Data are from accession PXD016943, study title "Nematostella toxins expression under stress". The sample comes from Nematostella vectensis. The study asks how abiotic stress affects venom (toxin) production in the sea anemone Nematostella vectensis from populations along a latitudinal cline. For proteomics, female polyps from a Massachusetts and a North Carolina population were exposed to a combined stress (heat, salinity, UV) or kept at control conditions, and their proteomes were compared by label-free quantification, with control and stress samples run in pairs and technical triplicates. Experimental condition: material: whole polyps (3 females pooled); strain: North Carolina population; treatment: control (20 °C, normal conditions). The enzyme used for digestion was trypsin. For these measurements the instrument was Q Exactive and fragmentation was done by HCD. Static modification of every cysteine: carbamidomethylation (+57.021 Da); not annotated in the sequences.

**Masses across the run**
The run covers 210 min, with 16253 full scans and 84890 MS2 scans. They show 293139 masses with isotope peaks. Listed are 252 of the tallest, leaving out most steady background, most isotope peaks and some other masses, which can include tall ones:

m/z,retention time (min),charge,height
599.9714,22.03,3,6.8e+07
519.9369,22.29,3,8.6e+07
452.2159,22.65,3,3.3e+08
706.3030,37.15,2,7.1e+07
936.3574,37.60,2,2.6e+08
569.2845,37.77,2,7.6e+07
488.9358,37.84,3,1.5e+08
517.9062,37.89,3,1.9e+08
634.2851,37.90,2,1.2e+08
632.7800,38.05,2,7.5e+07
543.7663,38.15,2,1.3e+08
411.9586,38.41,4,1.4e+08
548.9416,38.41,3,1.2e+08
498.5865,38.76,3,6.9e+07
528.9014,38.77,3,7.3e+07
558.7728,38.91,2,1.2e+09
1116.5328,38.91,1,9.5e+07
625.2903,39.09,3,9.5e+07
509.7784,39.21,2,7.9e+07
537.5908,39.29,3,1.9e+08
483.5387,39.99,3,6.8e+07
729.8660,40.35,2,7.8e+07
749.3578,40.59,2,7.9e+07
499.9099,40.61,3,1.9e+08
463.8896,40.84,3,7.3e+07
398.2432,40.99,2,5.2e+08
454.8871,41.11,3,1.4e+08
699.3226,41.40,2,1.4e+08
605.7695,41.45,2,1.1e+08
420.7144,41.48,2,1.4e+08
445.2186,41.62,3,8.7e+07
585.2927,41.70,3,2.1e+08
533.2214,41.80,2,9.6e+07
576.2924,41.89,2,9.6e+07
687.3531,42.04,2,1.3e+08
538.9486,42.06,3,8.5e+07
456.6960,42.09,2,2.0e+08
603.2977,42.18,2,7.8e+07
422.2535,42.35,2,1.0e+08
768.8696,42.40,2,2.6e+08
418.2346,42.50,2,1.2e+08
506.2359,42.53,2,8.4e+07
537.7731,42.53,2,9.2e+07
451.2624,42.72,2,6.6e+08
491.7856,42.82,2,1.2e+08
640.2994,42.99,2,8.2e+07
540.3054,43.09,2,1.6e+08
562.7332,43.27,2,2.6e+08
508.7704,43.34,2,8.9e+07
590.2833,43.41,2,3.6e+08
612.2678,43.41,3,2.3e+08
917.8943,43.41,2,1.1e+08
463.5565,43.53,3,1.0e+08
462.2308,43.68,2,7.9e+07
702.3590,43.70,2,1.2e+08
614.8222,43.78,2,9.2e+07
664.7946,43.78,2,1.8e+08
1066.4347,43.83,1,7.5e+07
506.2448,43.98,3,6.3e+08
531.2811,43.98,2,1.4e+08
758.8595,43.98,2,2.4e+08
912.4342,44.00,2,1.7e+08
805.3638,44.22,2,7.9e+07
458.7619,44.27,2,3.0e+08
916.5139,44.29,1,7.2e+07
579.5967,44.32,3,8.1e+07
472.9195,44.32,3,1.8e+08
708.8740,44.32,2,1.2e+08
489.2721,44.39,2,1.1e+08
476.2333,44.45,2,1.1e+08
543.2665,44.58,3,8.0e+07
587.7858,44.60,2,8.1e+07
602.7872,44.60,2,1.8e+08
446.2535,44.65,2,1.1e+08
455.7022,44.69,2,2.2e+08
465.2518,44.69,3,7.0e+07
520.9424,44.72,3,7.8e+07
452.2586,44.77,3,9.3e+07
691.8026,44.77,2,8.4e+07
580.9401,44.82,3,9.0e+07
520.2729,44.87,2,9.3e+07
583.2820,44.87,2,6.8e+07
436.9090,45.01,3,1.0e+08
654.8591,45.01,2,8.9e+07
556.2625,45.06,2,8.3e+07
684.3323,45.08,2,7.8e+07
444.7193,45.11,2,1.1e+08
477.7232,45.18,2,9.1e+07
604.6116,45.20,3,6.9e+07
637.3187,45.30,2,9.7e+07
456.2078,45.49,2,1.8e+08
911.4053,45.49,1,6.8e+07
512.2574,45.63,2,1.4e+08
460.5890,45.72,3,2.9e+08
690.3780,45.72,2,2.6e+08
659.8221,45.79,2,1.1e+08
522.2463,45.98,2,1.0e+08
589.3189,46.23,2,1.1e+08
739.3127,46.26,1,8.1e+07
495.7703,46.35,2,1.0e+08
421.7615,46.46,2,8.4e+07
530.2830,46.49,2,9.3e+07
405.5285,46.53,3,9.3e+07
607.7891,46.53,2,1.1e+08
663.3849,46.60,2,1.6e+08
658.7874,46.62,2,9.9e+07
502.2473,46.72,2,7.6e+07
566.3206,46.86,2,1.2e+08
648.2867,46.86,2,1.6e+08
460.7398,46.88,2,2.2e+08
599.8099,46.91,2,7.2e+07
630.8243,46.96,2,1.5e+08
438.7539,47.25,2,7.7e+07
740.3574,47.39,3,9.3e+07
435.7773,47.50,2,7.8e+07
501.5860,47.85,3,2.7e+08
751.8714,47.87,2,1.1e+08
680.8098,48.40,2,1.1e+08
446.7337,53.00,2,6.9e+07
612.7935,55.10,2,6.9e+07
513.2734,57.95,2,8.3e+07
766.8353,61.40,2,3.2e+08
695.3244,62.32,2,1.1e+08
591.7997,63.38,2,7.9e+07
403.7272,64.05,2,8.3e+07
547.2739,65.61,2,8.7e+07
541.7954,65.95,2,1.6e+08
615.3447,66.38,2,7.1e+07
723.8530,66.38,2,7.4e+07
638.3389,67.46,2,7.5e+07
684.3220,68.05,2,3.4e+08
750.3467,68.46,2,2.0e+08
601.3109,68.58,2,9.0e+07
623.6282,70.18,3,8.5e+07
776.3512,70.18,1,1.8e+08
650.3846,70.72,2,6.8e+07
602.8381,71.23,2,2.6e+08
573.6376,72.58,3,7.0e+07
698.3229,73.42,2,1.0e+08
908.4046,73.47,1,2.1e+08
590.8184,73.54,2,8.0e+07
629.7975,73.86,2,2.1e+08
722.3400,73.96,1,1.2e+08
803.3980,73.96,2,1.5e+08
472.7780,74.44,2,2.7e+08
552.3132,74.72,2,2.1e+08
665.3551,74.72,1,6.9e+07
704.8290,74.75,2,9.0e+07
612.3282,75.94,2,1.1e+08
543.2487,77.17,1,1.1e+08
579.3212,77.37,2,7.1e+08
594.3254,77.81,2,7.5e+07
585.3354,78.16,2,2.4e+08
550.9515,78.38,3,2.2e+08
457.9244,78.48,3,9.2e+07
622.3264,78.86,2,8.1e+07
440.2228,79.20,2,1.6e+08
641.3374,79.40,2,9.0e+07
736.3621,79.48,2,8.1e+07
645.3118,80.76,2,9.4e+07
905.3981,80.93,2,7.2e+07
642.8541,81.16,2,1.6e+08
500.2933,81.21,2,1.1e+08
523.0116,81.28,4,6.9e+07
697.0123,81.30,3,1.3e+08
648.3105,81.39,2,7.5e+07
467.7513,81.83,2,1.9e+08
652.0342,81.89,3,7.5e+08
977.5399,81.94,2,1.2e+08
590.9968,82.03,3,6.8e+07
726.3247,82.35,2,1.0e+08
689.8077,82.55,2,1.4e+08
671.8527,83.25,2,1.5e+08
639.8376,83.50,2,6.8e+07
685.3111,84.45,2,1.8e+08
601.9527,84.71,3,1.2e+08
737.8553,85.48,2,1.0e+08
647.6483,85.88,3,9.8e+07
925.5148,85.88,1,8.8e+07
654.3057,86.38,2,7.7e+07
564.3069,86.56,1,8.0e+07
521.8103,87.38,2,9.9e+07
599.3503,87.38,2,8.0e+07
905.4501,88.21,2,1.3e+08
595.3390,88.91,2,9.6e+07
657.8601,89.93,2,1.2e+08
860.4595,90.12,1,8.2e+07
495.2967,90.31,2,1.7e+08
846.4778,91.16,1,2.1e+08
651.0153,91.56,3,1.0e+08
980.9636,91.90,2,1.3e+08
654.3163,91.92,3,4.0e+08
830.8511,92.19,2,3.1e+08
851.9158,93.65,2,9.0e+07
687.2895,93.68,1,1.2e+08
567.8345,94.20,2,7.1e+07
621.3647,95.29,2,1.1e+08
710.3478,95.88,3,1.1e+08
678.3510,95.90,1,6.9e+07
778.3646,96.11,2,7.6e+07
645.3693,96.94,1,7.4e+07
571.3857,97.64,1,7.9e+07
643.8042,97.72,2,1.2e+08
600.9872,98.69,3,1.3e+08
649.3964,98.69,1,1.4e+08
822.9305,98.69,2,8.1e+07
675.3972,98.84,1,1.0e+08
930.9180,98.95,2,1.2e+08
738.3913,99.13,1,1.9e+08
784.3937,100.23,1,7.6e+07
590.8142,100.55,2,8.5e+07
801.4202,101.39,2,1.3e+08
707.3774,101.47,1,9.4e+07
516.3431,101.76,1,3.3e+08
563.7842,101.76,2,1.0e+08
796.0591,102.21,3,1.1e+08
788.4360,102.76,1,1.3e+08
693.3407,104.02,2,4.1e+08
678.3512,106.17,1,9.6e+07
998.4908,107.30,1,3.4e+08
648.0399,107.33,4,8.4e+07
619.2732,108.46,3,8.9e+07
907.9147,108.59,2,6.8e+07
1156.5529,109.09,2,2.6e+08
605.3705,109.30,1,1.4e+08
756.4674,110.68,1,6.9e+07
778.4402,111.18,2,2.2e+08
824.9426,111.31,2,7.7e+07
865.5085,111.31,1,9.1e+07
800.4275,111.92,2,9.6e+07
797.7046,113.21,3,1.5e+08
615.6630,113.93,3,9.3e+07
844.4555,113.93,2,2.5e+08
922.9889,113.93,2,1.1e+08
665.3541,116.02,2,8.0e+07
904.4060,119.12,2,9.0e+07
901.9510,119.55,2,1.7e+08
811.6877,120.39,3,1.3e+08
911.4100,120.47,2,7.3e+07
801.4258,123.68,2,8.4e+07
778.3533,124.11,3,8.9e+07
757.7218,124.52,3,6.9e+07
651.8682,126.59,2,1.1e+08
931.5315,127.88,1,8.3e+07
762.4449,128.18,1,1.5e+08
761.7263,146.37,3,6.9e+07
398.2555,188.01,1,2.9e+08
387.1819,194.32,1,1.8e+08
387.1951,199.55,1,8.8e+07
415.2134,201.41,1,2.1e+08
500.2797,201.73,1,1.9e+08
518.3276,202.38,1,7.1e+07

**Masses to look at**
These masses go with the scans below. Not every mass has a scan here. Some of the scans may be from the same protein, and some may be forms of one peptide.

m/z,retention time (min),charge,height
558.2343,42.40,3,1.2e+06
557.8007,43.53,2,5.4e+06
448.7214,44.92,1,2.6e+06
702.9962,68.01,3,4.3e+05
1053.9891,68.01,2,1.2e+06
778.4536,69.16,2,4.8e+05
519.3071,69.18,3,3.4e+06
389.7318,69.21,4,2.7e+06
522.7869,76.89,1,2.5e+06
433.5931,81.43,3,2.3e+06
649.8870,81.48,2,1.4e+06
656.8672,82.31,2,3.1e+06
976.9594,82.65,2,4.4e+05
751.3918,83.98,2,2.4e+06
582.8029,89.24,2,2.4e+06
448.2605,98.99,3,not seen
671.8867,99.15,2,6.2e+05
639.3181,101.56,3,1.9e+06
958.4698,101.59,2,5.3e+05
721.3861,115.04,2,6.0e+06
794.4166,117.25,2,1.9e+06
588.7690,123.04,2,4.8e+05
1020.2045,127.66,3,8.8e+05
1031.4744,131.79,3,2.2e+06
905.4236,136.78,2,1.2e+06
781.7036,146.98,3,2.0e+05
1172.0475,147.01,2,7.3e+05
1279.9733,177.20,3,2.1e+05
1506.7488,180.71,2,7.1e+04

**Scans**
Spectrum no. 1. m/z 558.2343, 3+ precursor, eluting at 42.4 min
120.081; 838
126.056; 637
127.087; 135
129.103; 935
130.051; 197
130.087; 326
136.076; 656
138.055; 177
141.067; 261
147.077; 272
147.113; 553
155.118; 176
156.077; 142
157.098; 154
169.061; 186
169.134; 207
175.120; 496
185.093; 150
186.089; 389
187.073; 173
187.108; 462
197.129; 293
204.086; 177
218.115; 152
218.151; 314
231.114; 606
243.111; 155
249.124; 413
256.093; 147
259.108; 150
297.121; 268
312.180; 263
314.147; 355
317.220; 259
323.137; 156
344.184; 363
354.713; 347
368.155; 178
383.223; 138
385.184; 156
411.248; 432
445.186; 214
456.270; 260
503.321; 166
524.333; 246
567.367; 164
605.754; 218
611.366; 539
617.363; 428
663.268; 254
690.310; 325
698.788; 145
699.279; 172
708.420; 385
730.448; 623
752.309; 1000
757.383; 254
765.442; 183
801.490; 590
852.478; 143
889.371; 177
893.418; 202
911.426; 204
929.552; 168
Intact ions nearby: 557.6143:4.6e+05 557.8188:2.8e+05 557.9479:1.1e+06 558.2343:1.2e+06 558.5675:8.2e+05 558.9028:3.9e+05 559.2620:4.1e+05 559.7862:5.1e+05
Peak labels:
147.11  y1 +K
752.31  y6
889.37  y7 +H
445.19  y7^2+
605.75  y10^2+ +SAY
663.27  y11^2+ +D
698.79  y12^2+ +A
129.10  y1-H2O
130.09  y1-NH3
259.11  b2-H2O
249.12  a2
120.08  F immonium
136.08  Y immonium
Interpretation: EFADSAYHPSCTCK
Confidence: very likely
Source protein: Glucose-methanol-choline oxidoreductase N-terminal domain-containing protein (NEMVEDRAFT_v1g112198, A7SBJ6)

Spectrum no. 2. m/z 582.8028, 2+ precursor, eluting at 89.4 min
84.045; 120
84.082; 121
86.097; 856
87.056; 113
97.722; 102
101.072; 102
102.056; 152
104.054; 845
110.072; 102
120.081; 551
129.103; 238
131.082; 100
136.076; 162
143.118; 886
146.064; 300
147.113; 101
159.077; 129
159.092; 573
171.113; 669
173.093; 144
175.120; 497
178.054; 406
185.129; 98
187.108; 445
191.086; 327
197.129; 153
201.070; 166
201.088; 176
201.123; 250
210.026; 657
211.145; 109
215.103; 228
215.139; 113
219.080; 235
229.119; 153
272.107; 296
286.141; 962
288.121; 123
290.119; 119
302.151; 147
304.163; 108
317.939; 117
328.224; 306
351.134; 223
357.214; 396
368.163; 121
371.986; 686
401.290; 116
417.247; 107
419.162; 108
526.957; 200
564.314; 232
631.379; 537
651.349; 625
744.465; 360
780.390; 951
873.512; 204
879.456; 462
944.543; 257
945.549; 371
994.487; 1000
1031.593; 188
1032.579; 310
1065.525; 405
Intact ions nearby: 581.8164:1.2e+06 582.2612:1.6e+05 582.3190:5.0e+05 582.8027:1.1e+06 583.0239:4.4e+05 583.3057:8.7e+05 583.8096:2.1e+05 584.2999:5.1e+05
Peak labels:
175.12  y1 +R
304.16  y2 +E
417.25  y3 +I
564.31  y4 +F
651.35  y5 +S
780.39  y6 +E
879.46  y7 +V
994.49  y8 +D
1065.53  y9 +A
171.11  b2 +VA
286.14  b3 +D
143.12  a2
187.11  internal DV-CO
201.12  internal VE-CO
215.10  internal DV
229.12  internal VE
84.05  E-H2O immonium
86.10  L/I immonium
102.06  E immonium
120.08  F immonium
Interpretation: VADVESFIER
Confidence: near certain
Source protein: Malate dehydrogenase (NEMVEDRAFT_v1g202059, A7RTU3)
Probable second peptide in the scan: MSAEITEIIR [z=2] - b2 219.08, b3 290.12, y3 401.29, b4 419.16, y5 631.38, y6 744.47, y7 873.51, y8 944.54

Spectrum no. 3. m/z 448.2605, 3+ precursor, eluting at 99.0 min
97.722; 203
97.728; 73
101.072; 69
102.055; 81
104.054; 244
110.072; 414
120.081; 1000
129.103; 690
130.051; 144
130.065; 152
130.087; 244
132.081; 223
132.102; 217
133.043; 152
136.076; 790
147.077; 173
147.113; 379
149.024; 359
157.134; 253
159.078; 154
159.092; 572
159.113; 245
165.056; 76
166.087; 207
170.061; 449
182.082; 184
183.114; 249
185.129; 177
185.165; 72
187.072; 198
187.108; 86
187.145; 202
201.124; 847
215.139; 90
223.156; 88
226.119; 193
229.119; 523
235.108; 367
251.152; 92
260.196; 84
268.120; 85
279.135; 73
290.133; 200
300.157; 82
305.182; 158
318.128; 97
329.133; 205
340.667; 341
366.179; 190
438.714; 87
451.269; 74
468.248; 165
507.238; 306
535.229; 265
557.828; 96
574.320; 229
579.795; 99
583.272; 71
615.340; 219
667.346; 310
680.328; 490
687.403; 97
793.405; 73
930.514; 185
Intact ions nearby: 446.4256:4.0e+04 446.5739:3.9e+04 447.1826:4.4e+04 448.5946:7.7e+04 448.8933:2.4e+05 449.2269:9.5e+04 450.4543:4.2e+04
Peak labels:
147.11  y1 +K
260.20  y2 +L
574.32  y5 +ADQ
687.40  y6 +L
557.83  y10^2+
615.34  y11^2+ +D
229.12  b2 +LD
300.16  b3 +A
129.10  y1-H2O
130.09  y1-NH3
201.12  a2
101.07  Q immonium
Interpretation: LDALDKLADQLK
Confidence: near certain
Source protein: Malate dehydrogenase (NEMVEDRAFT_v1g202059, A7RTU3)

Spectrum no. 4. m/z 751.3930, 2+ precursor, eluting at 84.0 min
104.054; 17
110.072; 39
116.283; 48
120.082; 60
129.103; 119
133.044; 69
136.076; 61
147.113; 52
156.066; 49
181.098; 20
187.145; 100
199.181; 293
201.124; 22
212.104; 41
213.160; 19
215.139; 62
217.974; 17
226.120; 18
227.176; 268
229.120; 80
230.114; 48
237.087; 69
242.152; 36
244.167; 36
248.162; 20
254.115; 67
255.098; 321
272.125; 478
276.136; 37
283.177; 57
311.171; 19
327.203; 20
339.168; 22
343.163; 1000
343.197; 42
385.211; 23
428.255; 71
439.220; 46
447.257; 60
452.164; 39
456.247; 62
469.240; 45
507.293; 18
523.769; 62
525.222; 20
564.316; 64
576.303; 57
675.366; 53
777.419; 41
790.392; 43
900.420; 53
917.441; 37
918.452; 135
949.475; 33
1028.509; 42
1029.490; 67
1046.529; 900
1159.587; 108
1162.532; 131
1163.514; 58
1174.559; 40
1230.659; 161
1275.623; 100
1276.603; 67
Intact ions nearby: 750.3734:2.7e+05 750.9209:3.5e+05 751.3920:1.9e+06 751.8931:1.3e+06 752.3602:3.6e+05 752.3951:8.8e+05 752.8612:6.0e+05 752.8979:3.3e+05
Peak labels:
147.11  y1 +K
248.16  y2 +T
447.26  y4 +AQ
576.30  y5 +E
675.37  y6 +V
790.39  y7 +D
918.45  y9 +GA
1162.53  y11 +DE
1275.62  y12 +L
227.18  b2 +LL
129.10  y1-H2O
1029.49  y10-H2O
199.18  a2
343.16  internal GADV
Interpretation: LLLDEGADVEAQTK
Confidence: near certain
Source protein: Uncharacterized protein (NEMVEDRAFT_v1g92292, A7RSW0)

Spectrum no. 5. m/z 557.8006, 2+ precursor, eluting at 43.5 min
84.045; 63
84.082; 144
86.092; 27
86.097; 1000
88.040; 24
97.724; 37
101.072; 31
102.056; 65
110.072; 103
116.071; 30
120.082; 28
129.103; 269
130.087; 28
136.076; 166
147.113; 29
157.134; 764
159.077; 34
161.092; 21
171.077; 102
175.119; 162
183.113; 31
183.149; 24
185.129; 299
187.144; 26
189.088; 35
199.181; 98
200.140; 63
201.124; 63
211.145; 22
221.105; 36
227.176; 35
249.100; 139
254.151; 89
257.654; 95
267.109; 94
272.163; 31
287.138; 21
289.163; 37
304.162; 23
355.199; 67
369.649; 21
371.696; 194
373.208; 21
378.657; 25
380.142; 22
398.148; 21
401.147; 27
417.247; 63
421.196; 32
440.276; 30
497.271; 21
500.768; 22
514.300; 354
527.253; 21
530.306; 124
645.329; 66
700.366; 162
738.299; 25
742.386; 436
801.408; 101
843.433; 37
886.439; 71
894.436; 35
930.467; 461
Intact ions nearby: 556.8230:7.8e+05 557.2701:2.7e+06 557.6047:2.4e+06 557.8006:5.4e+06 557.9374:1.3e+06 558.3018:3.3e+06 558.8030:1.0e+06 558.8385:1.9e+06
Peak labels:
175.12  y1 +R
289.16  y2 +N
530.31  y4 +QI
645.33  y5 +D
742.39  y6 +P
371.70  y6^2+
843.43  y7 +T
930.47  y8 +S
185.13  b2 +AI
272.16  b3 +S
373.21  b4 +T
254.15  b3-H2O
355.20  b4-H2O
157.13  a2
161.09  internal ST-CO
171.08  internal ST-H2O
183.11  internal IS-H2O
189.09  internal ST
201.12  internal IS
84.05  Q-NH3 immonium
86.10  L/I immonium
88.04  D immonium
101.07  Q immonium
Interpretation: AISTPDQINR
Confidence: near certain
Source protein: Class II aldolase/adducin N-terminal domain-containing protein (NEMVEDRAFT_v1g204900, A7S0I0)

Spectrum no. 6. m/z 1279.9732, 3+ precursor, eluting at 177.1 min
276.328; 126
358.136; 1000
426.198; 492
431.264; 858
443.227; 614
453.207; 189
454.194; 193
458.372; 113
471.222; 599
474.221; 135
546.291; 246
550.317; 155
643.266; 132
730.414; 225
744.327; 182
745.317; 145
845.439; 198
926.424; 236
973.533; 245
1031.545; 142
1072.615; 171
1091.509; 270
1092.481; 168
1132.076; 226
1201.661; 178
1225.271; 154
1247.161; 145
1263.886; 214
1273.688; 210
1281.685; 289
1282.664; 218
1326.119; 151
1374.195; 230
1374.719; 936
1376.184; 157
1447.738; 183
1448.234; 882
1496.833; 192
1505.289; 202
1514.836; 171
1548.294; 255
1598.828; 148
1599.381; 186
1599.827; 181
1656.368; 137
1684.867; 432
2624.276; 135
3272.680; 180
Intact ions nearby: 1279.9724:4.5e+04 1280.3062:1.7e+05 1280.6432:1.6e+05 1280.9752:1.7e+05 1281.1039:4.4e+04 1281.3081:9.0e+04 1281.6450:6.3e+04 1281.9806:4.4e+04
Peak labels:
431.26  y4
546.29  y5 +D
730.41  y7 +AL
845.44  y8 +D
973.53  y9 +K
1072.62  y10 +V
1201.66  y11 +E
1281.69  y24^2+
1374.20  y26^2+ +GQ
1447.74  y27^2+ +F
358.14  b4
471.22  b5 +L
643.27  b7 +GD
744.33  b8 +T
1091.51  b11 +SLF
1496.83  y14-NH3
453.21  b5-H2O
454.19  b5-NH3
926.42  b10-H2O
443.23  a5
Interpretation: GGQDLGDTSLFGQAMVEAGETFLQLAEVKDALDANVK
Confidence: very likely
Source protein: Endophilin-A (NEMVEDRAFT_v1g194841, A7SYP4)

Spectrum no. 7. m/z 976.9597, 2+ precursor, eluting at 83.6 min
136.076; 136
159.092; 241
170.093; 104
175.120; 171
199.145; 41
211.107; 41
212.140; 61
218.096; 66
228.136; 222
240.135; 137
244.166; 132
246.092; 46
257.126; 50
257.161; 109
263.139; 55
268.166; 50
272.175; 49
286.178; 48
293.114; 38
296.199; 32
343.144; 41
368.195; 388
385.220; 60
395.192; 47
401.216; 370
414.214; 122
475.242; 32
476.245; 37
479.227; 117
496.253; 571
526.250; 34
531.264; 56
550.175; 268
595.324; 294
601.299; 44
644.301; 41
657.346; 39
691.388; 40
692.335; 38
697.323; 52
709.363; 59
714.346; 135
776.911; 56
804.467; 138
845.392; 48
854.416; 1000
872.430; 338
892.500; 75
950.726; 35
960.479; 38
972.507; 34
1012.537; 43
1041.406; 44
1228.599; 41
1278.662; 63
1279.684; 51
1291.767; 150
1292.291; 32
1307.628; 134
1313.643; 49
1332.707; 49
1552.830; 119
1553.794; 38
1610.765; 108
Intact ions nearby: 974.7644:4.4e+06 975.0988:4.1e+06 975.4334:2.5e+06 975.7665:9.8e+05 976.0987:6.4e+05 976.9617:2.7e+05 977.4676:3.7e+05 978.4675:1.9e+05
Peak labels:
175.12  y1 +R
401.22  y3 +PE
644.30  y6 +AGD
1012.54  y10
1313.64  y13 +GED
1610.77  y16 +PAE
854.42  y17^2+ +P
246.09  b2 +NM
343.14  b3 +P
218.10  a2
228.14  internal VAG
395.19  internal PPAE
Interpretation: NMPPAEGEDGVLVAGDPER
Confidence: very likely
Source protein: Malate dehydrogenase (NEMVEDRAFT_v1g202059, A7RTU3)

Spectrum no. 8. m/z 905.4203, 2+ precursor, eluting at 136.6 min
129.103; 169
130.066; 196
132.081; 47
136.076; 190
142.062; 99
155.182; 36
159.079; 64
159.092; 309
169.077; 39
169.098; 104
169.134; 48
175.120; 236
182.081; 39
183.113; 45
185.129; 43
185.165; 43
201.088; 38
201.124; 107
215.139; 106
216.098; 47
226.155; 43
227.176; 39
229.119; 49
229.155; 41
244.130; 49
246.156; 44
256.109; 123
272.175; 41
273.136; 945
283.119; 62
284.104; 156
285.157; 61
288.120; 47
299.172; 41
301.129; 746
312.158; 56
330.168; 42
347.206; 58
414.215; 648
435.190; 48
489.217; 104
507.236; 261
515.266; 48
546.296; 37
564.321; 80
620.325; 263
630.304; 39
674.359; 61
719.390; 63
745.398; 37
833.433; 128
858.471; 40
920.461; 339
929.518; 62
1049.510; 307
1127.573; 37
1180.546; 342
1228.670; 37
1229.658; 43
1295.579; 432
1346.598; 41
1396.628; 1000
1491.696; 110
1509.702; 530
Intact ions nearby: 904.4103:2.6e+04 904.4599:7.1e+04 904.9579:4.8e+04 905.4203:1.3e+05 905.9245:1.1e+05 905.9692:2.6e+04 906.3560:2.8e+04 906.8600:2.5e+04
Peak labels:
175.12  y1 +R
246.16  y2 +A
347.21  y3 +T
507.24  y4 +C
620.33  y5 +L
719.39  y6 +V
833.43  y7 +N
920.46  y8 +S
1049.51  y9 +E
1180.55  y10 +M
1295.58  y11 +D
1396.63  y12 +T
1509.70  y13 +L
301.13  b2 +NW
414.22  b3 +L
515.27  b4 +T
1491.70  y13-H2O
283.12  b2-H2O
284.10  b2-NH3
273.14  a2
215.14  internal LT
312.16  internal LTD-H2O
330.17  internal LTD
159.09  W immonium
Interpretation: NWLTDMESNVLCTAR
Confidence: near certain
Source protein: Class II aldolase/adducin N-terminal domain-containing protein (NEMVEDRAFT_v1g204900, A7S0I0)

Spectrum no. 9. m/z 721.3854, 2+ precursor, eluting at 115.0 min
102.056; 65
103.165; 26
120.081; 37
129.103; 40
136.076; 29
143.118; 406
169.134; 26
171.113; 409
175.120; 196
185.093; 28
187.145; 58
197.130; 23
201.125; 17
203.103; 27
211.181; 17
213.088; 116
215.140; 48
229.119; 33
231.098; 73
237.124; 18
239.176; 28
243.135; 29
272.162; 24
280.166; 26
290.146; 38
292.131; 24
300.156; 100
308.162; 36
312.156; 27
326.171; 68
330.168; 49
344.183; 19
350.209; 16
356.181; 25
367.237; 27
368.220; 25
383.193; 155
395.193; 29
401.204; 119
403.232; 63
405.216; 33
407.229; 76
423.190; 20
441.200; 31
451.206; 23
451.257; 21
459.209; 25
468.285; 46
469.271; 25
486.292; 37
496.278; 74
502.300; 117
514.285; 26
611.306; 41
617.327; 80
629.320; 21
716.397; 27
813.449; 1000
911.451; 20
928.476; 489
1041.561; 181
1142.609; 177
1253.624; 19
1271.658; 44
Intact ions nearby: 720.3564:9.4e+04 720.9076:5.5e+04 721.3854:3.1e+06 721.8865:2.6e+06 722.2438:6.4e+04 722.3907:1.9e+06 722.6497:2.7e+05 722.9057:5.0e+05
Peak labels:
175.12  y1 +R
290.15  y2 +D
403.23  y3 +L
502.30  y4 +V
617.33  y5 +D
716.40  y6 +V
813.45  y7 +P
407.23  y7^2+
928.48  y8 +D
1041.56  y9 +L
1142.61  y10 +T
1271.66  y11 +E
171.11  b2 +GL
300.16  b3 +E
401.20  b4 +T
514.29  b5 +L
629.32  b6 +D
911.45  y8-NH3
383.19  b4-H2O
496.28  b5-H2O
611.31  b6-H2O
143.12  a2
272.16  a3
486.29  a5
169.13  internal PV-CO
185.09  internal DP-CO
187.15  internal TL-CO
197.13  internal PV
201.13  internal LD-CO
203.10  internal ET-CO
213.09  internal DP
215.14  internal TL
229.12  internal LD
231.10  internal ET
243.14  internal LE
312.16  internal DPV
326.17  internal LDP
330.17  internal TLD
344.18  internal LET
459.21  internal ETLD
102.06  E immonium
Interpretation: GLETLDPVDVLDR
Confidence: near certain
Source protein: Malate dehydrogenase (NEMVEDRAFT_v1g202059, A7RTU3)

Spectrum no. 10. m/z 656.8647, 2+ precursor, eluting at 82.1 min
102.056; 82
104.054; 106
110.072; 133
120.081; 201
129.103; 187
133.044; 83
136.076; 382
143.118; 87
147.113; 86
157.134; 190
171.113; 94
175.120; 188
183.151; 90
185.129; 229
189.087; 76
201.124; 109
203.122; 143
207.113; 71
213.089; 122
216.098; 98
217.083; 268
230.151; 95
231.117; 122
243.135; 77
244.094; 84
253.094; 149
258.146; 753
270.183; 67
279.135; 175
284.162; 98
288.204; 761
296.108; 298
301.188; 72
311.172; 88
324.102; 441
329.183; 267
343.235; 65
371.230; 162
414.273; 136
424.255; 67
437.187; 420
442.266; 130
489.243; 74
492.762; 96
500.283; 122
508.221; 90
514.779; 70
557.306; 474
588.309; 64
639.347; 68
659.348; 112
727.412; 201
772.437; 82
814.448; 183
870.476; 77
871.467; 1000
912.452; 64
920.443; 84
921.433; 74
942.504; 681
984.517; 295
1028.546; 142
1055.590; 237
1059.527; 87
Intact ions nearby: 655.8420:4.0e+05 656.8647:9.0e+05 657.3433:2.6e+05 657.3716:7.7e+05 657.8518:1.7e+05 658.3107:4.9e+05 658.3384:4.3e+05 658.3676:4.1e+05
Peak labels:
175.12  y1 +R
288.20  y2 +I
500.28  y4 +PD
557.31  y5 +G
727.41  y7 +AV
814.45  y8 +S
871.47  y9 +G
942.50  y10 +A
1055.59  y11 +L
258.15  b3 +SGI
371.23  b4 +L
442.27  b5 +A
424.26  b5-H2O
639.35  b8-H2O
230.15  a3
343.24  a4
414.27  a5
143.12  internal GI-CO
157.13  internal LA-CO
171.11  internal GI
185.13  internal LA
213.09  internal PD
216.10  internal AGS
329.18  internal LAGS
Interpretation: SGILAGSAVGPDIR
Confidence: very likely
Source protein: Malate dehydrogenase (NEMVEDRAFT_v1g202059, A7RTU3)

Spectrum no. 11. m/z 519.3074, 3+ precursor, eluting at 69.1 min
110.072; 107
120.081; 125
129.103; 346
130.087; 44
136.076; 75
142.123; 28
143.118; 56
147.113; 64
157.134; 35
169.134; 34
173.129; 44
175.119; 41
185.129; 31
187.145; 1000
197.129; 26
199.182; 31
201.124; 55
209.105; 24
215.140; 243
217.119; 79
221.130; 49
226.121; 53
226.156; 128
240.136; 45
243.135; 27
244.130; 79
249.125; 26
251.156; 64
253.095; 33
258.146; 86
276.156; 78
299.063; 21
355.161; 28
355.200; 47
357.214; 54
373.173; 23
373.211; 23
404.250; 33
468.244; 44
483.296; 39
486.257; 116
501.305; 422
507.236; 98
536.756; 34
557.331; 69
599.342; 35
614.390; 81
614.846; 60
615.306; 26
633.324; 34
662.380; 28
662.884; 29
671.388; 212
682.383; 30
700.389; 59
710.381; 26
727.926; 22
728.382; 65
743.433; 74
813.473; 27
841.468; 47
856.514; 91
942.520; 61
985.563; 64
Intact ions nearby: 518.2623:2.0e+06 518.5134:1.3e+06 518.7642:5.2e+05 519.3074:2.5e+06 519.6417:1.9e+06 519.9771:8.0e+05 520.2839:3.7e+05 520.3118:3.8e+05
Peak labels:
147.11  y1 +K
276.16  y2 +E
404.25  y3 +K
501.31  y4 +P
251.16  y4^2+
614.39  y5 +I
743.43  y6 +E
856.51  y7 +I
985.56  y8 +E
557.33  y9^2+ +K
614.85  y10^2+ +D
671.39  y11^2+ +L
727.93  y12^2+ +L
215.14  b2 +TL
700.39  b6
813.47  b7 +I
942.52  b8 +E
129.10  y1-H2O
130.09  y1-NH3
258.15  y2-H2O
483.30  y4-H2O
662.38  y11-H2O^2+
197.13  b2-H2O
682.38  b6-H2O
187.15  a2
226.16  internal PK
243.14  internal EI
244.13  internal DK
355.16  internal DKE-H2O
355.20  internal PKE
357.21  internal LDK
373.17  internal DKE
486.26  internal LDKE
662.88  y11-H2O^2+ 13C
Interpretation: TLLDKEIEIPKEK
Confidence: near certain
Source protein: Reticulon-like protein (NEMVEDRAFT_v1g139520, A7SZV0)

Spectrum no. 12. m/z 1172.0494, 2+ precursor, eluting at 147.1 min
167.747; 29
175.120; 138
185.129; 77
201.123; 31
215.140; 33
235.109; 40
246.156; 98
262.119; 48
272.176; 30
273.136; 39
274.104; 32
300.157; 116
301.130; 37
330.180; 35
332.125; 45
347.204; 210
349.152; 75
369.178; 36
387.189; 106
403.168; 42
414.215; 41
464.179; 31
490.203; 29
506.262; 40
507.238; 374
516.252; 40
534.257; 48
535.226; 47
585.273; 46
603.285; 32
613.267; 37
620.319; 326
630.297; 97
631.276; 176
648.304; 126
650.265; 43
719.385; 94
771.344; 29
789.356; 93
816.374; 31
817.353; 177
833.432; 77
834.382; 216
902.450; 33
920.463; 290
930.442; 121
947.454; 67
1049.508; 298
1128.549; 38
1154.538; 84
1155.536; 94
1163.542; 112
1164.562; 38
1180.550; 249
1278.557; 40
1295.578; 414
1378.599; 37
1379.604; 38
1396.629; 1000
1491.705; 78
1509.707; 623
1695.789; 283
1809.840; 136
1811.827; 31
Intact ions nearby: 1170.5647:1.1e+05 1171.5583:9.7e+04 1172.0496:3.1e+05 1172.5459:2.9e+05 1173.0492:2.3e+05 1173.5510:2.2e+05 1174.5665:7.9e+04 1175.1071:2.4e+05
Relative to scan 8, the neutral mass is about 533.26 Da heavier. Recurring here: scan 8's y6, y7, y8, y9, y10, y11, y12 and y13. Moved by the same mass: that scan's b2 to 834.38 (b7 here), b3 to 947.45 (b8 here).
Peak labels:
175.12  y1 +R
246.16  y2 +A
347.20  y3 +T
507.24  y4 +C
620.32  y5 +L
719.39  y6 +V
833.43  y7 +N
920.46  y8 +S
1049.51  y9 +E
1180.55  y10 +M
1295.58  y11 +D
1396.63  y12 +T
1509.71  y13 +L
1695.79  y14 +W
1809.84  y15 +N
185.13  b2 +LA
300.16  b3 +D
387.19  b4 +S
534.26  b5 +F
648.30  b6 +N
834.38  b7 +W
947.45  b8 +L
1163.54  b10 +TD
330.18  y3-NH3
490.20  y4-NH3
603.29  y5-NH3
902.45  y8-H2O
1278.56  y11-NH3
1378.60  y12-H2O
1379.60  y12-NH3
1491.71  y13-H2O
369.18  b4-H2O
516.25  b5-H2O
630.30  b6-H2O
631.28  b6-NH3
816.37  b7-H2O
817.35  b7-NH3
930.44  b8-NH3
506.26  a5
215.14  internal LT
235.11  internal SF
262.12  internal FN
273.14  internal NW-CO
274.10  internal ADS
301.13  internal NW
349.15  internal SFN
414.22  internal NWL
464.18  internal DSFN
Interpretation: LADSFNWLTDMESNVLCTAR
Confidence: near certain
Source protein: Class II aldolase/adducin N-terminal domain-containing protein (NEMVEDRAFT_v1g204900, A7S0I0)

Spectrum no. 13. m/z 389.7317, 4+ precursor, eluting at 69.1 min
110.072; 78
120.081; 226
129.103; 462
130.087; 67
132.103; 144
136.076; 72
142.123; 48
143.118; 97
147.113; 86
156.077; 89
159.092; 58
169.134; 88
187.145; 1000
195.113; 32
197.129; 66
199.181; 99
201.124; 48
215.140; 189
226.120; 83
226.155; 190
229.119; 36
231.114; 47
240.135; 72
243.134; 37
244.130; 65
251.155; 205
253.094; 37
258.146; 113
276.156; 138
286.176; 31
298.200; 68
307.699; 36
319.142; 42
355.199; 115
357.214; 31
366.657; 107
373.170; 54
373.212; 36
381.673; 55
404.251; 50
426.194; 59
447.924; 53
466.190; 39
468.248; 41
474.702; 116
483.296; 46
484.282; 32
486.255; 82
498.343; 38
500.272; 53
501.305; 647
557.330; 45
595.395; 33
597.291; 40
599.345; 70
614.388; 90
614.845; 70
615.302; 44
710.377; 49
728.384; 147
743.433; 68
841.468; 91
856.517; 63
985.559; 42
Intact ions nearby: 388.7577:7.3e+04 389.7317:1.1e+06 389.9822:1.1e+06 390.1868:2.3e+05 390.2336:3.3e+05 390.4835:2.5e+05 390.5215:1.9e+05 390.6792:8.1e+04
Same neutral mass as scan 11, at another charge and at about the same time. Recurring here: that scan's y4, y4^2+, y5, y6, y7, y8, y9^2+ and y10^2+.
Peak labels:
147.11  y1 +K
276.16  y2 +E
404.25  y3 +K
501.31  y4 +P
251.16  y4^2+
614.39  y5 +I
307.70  y5^2+
743.43  y6 +E
856.52  y7 +I
985.56  y8 +E
557.33  y9^2+ +K
614.85  y10^2+ +D
447.92  y11^3+ +L
215.14  b2 +TL
286.18  b5^2+ +LDK
129.10  y1-H2O
130.09  y1-NH3
258.15  y2-H2O
483.30  y4-H2O
484.28  y4-NH3
197.13  b2-H2O
187.15  a2
201.12  internal LD-CO
226.16  internal PK
229.12  internal LD
243.13  internal EI
244.13  internal DK
355.20  internal PKE
357.21  internal LDK
486.26  internal LDKE
500.27  internal KEIE
Interpretation: TLLDKEIEIPKEK
Confidence: near certain
Source protein: Reticulon-like protein (NEMVEDRAFT_v1g139520, A7SZV0)

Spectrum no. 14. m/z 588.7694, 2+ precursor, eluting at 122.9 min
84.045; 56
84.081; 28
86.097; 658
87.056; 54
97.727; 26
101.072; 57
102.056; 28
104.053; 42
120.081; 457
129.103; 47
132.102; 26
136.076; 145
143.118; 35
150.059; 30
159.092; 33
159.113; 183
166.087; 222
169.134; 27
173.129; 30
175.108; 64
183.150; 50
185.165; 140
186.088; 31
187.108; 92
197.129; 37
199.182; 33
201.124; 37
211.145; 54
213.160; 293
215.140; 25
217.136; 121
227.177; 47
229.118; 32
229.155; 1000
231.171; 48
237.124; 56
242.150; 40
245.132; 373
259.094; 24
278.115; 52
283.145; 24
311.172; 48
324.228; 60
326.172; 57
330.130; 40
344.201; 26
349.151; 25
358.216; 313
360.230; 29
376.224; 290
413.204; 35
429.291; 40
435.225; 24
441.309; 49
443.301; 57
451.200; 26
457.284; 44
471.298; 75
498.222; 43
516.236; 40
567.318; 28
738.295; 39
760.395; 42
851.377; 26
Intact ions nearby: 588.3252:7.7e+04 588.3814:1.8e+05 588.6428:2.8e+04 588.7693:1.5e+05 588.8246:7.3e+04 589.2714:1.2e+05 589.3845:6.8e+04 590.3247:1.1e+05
Peak labels:
166.09  y1 +F
237.12  y2 +A
187.11  b2 +SV
516.24  b5 +EEA
498.22  b5-H2O
159.11  a2
84.05  E-H2O immonium
87.06  N immonium
102.06  E immonium
120.08  F immonium
136.08  Y immonium
Interpretation: SVEEAFYNAF
Confidence: toss-up
Source protein: Class II aldolase/adducin N-terminal domain-containing protein (NEMVEDRAFT_v1g204900, A7S0I0), if the peptide is right

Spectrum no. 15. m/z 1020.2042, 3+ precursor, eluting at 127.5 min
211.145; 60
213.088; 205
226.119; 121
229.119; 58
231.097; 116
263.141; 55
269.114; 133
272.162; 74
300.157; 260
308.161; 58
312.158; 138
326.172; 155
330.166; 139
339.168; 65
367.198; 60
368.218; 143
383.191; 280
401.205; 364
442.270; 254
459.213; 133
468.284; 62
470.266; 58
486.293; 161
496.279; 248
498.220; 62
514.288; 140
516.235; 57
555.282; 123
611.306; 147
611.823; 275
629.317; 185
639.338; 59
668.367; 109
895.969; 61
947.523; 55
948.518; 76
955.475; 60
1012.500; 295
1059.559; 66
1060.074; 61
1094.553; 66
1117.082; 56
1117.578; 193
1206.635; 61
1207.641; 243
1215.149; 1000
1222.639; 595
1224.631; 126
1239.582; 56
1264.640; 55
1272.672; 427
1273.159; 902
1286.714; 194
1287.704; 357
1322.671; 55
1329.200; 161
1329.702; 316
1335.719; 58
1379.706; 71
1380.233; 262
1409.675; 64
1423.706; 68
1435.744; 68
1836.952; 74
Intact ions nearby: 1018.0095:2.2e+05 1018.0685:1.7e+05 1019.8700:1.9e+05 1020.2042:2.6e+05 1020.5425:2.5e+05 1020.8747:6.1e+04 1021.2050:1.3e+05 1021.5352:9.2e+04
Peak labels:
367.20  y3 +GYK
555.28  y5 +TS
668.37  y6 +L
955.48  y9 +GTE
1012.50  y10 +G
1222.64  y12 +PL
611.82  y12^2+
1335.72  y13 +L
895.97  y18^2+
1059.56  y21^2+ +VLD
1117.08  y22^2+ +D
1215.15  y24^2+ +PV
1272.67  y25^2+ +D
1329.20  y26^2+ +L
1379.71  y27^2+ +T
300.16  b3 +GLE
401.21  b4 +T
514.29  b5 +L
629.32  b6 +D
326.17  y6-NH3^2+
1206.64  y24-NH3^2+
1435.74  y28-NH3^2+
383.19  b4-H2O
496.28  b5-H2O
611.31  b6-H2O
272.16  a3
486.29  a5
211.15  internal LP
213.09  internal DP
229.12  internal LD
231.10  internal ET
312.16  internal DPV
330.17  internal TLD
459.21  internal ETLD
639.34  internal PVDVLD
1117.58  y22^2+ 13C
1329.70  y26^2+ 13C
Interpretation: GLETLDPVDVLDRGGGQLPLGGTELTSGYK picked at isotope +1
Confidence: very likely
Source protein: Malate dehydrogenase (NEMVEDRAFT_v1g202059, A7RTU3)

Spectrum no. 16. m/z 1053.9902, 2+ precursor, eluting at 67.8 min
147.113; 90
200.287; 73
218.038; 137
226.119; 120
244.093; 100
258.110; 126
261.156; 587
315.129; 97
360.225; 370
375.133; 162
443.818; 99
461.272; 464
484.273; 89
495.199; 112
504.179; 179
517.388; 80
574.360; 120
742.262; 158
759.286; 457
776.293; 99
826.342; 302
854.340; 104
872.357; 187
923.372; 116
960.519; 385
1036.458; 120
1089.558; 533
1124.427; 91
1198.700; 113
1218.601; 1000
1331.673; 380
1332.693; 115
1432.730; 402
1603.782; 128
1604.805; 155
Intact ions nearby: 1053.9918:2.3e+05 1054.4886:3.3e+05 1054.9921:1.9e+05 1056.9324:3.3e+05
Peak labels:
147.11  y1 +K
261.16  y2 +N
360.23  y3 +V
461.27  y4 +T
574.36  y5 +L
960.52  y9
1089.56  y10 +E
1218.60  y11 +E
1331.67  y12 +I
1432.73  y13 +T
1603.78  y15 +GN
375.13  b3 +MDQ
504.18  b4 +E
776.29  b7 +GNT
872.36  b8-NH3
244.09  internal DQ
258.11  internal QE
315.13  internal QEG
Interpretation: MDQEGNTIEEGNTNLTVNK
Confidence: near certain
Source protein: Class II aldolase/adducin N-terminal domain-containing protein (NEMVEDRAFT_v1g204900, A7S0I0)

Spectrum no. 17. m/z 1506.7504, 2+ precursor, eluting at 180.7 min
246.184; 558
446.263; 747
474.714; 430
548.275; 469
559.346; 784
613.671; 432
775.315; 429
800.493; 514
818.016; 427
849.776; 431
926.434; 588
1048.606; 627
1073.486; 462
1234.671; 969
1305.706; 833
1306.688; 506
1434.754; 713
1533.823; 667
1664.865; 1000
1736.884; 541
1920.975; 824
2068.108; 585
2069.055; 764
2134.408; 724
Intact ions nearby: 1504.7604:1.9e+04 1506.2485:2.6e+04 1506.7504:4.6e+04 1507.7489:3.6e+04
Peak labels:
246.18  y2 +VK
446.26  y4 +AE
559.35  y5 +L
800.49  y7 +LQ
1048.61  y9 +TF
1234.67  y11 +GE
1305.71  y12 +A
1434.75  y13 +E
1533.82  y14 +V
1664.87  y15 +M
1920.98  y18 +GQA
926.43  b10-H2O
1073.49  b11-H2O
Interpretation: GGQDLGDTSLFGQAMVEAGETFLQLAEVK picked at isotope +1
Confidence: very likely
Source protein: Endophilin-A (NEMVEDRAFT_v1g194841, A7SYP4)

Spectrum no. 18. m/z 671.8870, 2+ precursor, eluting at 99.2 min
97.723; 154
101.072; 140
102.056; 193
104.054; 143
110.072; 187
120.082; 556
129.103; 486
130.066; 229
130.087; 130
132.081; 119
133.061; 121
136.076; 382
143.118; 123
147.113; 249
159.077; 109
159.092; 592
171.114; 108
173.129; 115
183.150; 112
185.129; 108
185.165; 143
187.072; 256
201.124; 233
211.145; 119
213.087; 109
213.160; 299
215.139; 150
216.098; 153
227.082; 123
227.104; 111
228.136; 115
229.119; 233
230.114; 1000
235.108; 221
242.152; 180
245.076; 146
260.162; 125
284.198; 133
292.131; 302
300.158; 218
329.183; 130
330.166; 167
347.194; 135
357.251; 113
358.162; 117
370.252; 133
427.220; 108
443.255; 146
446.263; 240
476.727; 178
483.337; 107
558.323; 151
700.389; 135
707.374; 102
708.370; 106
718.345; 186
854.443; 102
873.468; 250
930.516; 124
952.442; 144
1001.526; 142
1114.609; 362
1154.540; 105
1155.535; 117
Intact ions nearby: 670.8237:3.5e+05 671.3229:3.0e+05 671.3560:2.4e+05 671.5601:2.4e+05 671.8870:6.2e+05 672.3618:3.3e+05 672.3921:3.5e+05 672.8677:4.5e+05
Peak labels:
147.11  y1 +K
930.52  y8
229.12  b2 +LD
300.16  b3 +A
129.10  y1-H2O
130.09  y1-NH3
201.12  a2
101.07  Q immonium
Interpretation: LDALDKLADQLK
Confidence: toss-up
Source protein: Malate dehydrogenase (NEMVEDRAFT_v1g202059, A7RTU3), if the peptide is right

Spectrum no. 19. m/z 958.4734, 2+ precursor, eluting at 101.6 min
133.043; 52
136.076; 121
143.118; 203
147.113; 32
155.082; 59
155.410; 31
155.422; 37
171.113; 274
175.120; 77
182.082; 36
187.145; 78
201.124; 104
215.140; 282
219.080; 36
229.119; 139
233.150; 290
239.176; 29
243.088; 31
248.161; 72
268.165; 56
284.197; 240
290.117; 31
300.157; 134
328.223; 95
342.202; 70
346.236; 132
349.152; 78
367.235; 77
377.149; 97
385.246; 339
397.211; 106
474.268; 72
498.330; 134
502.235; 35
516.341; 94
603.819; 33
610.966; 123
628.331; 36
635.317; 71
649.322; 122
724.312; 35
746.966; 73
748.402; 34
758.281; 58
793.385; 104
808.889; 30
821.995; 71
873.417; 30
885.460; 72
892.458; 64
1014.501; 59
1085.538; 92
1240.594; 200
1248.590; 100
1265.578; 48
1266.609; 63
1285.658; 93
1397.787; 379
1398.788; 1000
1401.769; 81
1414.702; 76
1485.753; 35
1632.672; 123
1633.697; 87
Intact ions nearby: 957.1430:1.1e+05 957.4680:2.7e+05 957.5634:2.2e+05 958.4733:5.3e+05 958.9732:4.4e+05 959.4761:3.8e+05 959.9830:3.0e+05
Peak labels:
147.11  y1 +K
248.16  y2 +T
635.32  y5 +NCL
748.40  y6 +I
885.46  y7 +H
1014.50  y8 +E
1085.54  y9 +A
1285.66  y11 +SL
1414.70  y12 +E
1485.75  y13 +A
808.89  y14^2+ +M
873.42  y15^2+ +E
171.11  b2 +AV
300.16  b3 +E
502.24  b5 +MA
143.12  a2
133.04  C(cam) immonium
Interpretation: AVEMAESLAEHINCLTK
Confidence: near certain
Source protein: Reticulon-like protein (NEMVEDRAFT_v1g139520, A7SZV0)

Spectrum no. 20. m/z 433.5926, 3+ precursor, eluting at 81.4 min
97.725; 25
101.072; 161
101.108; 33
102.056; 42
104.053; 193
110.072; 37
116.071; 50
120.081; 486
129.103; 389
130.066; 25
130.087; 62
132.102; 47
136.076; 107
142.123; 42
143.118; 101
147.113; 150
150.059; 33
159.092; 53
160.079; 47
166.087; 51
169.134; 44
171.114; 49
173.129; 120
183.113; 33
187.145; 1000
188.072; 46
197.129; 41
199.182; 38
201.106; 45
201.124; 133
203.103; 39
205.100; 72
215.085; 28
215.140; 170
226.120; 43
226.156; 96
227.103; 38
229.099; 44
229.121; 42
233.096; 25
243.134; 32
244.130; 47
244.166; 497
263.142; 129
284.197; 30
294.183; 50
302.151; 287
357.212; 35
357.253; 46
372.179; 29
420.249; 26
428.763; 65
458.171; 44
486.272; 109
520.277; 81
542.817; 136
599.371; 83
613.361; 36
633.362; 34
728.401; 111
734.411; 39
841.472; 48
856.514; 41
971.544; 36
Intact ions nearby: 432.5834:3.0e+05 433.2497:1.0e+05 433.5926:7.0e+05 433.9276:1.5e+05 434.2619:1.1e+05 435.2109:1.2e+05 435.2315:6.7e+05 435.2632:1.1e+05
Compared with scan 13, the neutral mass is about 257.14 Da lighter. The peaks in common include that scan's b2 and y1. Moved by the same mass, divided by the ion's charge: that scan's y4 to 244.17 (y2 here), y5 to 357.25 (y3 here), y7 to 599.37 (y5 here), y9^2+ to 428.76 (y7^2+ here), y10^2+ to 486.27 (y8^2+ here).
Peak labels:
147.11  y1 +K
244.17  y2 +P
357.25  y3 +I
599.37  y5 +IE
856.51  y7 +KE
428.76  y7^2+
971.54  y8 +D
486.27  y8^2+
542.82  y9^2+ +L
215.14  b2 +TL
129.10  y1-H2O
130.09  y1-NH3
226.16  y2-H2O
420.25  y7-NH3^2+
197.13  b2-H2O
187.15  a2
357.21  internal LDK
372.18  internal EIE
101.11  K immonium
102.06  E immonium
Interpretation: TLLDKEIEIPK
Confidence: near certain
Source protein: Reticulon-like protein (NEMVEDRAFT_v1g139520, A7SZV0)

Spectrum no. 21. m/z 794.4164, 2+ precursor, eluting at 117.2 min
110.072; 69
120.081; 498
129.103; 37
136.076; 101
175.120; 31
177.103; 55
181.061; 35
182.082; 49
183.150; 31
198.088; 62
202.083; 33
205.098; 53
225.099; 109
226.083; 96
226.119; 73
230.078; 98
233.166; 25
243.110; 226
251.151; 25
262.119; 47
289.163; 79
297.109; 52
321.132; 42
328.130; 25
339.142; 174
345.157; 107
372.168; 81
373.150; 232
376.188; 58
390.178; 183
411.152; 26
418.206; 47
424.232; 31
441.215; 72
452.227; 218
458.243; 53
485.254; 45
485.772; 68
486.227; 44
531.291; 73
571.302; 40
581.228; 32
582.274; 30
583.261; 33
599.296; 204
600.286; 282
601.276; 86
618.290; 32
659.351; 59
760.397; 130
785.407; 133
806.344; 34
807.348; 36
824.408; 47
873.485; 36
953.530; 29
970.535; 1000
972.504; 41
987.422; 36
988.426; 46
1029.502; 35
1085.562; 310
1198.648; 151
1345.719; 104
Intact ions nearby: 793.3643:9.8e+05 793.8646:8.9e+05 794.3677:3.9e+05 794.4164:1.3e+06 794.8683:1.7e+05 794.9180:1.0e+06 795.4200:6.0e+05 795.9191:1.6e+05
Peak labels:
175.12  y1 +R
289.16  y2 +N
418.21  y3 +E
531.29  y4 +L
659.35  y5 +Q
760.40  y6 +T
873.49  y7 +L
970.54  y8 +P
485.77  y8^2+
1085.56  y9 +D
1198.65  y10 +L
1345.72  y11 +F
243.11  b2 +QN
390.18  b3 +F
618.29  b5 +LD
225.10  b2-H2O
226.08  b2-NH3
372.17  b3-H2O
373.15  b3-NH3
485.25  b4-H2O
785.41  prec-H2O^2+
262.12  internal NF
376.19  internal FLD
120.08  F immonium
Interpretation: QNFLDPLTQLENR
Confidence: near certain
Source protein: Endophilin-A (NEMVEDRAFT_v1g194841, A7SYP4)

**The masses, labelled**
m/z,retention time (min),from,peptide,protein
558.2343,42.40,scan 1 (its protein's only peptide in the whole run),EFADSAYHPSCTCK,Glucose-methanol-choline oxidoreductase N-terminal domain-containing protein (A7SBJ6) (rests on one peptide)
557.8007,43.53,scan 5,AISTPDQINR,Class II aldolase/adducin N-terminal domain-containing protein (A7S0I0)
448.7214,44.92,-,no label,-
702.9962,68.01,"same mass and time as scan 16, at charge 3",MDQEGNTIEEGNTNLTVNK,Class II aldolase/adducin N-terminal domain-containing protein (A7S0I0)
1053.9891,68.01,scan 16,MDQEGNTIEEGNTNLTVNK,Class II aldolase/adducin N-terminal domain-containing protein (A7S0I0)
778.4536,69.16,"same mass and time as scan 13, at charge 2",TLLDKEIEIPKEK,Reticulon-like protein (A7SZV0)
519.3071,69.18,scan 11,TLLDKEIEIPKEK,Reticulon-like protein (A7SZV0)
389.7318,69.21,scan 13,TLLDKEIEIPKEK,Reticulon-like protein (A7SZV0)
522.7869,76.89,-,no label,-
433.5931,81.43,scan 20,TLLDKEIEIPK,Reticulon-like protein (A7SZV0)
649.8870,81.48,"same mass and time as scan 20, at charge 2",TLLDKEIEIPK,Reticulon-like protein (A7SZV0)
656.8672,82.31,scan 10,SGILAGSAVGPDIR,Malate dehydrogenase (A7RTU3)
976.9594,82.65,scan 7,NMPPAEGEDGVLVAGDPER,Malate dehydrogenase (A7RTU3)
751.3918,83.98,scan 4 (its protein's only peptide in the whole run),LLLDEGADVEAQTK,Uncharacterized protein (A7RSW0) (rests on one peptide)
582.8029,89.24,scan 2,VADVESFIER,Malate dehydrogenase (A7RTU3)
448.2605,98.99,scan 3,LDALDKLADQLK,Malate dehydrogenase (A7RTU3)
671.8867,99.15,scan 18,LDALDKLADQLK (only a guess),"Malate dehydrogenase (A7RTU3), if the peptide is right"
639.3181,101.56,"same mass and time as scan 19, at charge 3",AVEMAESLAEHINCLTK,Reticulon-like protein (A7SZV0)
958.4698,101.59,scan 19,AVEMAESLAEHINCLTK,Reticulon-like protein (A7SZV0)
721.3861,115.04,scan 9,GLETLDPVDVLDR,Malate dehydrogenase (A7RTU3)
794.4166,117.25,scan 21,QNFLDPLTQLENR,Endophilin-A (A7SYP4)
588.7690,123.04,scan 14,SVEEAFYNAF (only a guess),"Class II aldolase/adducin N-terminal domain-containing protein (A7S0I0), if the peptide is right"
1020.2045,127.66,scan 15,GLETLDPVDVLDRGGGQLPLGGTELTSGYK picked at isotope +1,Malate dehydrogenase (A7RTU3)
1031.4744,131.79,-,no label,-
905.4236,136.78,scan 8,NWLTDMESNVLCTAR,Class II aldolase/adducin N-terminal domain-containing protein (A7S0I0)
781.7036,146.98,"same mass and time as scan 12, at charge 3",LADSFNWLTDMESNVLCTAR,Class II aldolase/adducin N-terminal domain-containing protein (A7S0I0)
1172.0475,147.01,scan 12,LADSFNWLTDMESNVLCTAR,Class II aldolase/adducin N-terminal domain-containing protein (A7S0I0)
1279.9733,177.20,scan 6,GGQDLGDTSLFGQAMVEAGETFLQLAEVKDALDANVK,Endophilin-A (A7SYP4)
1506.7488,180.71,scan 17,GGQDLGDTSLFGQAMVEAGETFLQLAEVK picked at isotope +1,Endophilin-A (A7SYP4)

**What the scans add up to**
- Scans 2, 3, 7, 9, 10 and 15: 6 peptides of Malate dehydrogenase (NEMVEDRAFT_v1g202059, A7RTU3). These scans cover residues 36-45, 236-265, 277-290, 330-348 and 367-378 of its 385 residues. Scan 18 may belong here too.
- Scans 5, 8, 12 and 16: 4 peptides of Class II aldolase/adducin N-terminal domain-containing protein (NEMVEDRAFT_v1g204900, A7S0I0). These scans cover residues 133-142, 239-258 and 286-304 of its 531 residues. Scan 14 may belong here too.
- Scans 6, 17 and 21: 3 peptides of Endophilin-A (NEMVEDRAFT_v1g194841, A7SYP4). These scans cover residues 100-149 of its 348 residues.
- Scans 11, 13, 19 and 20: 3 peptides of Reticulon-like protein (NEMVEDRAFT_v1g139520, A7SZV0). These scans cover residues 73-102 of its 177 residues.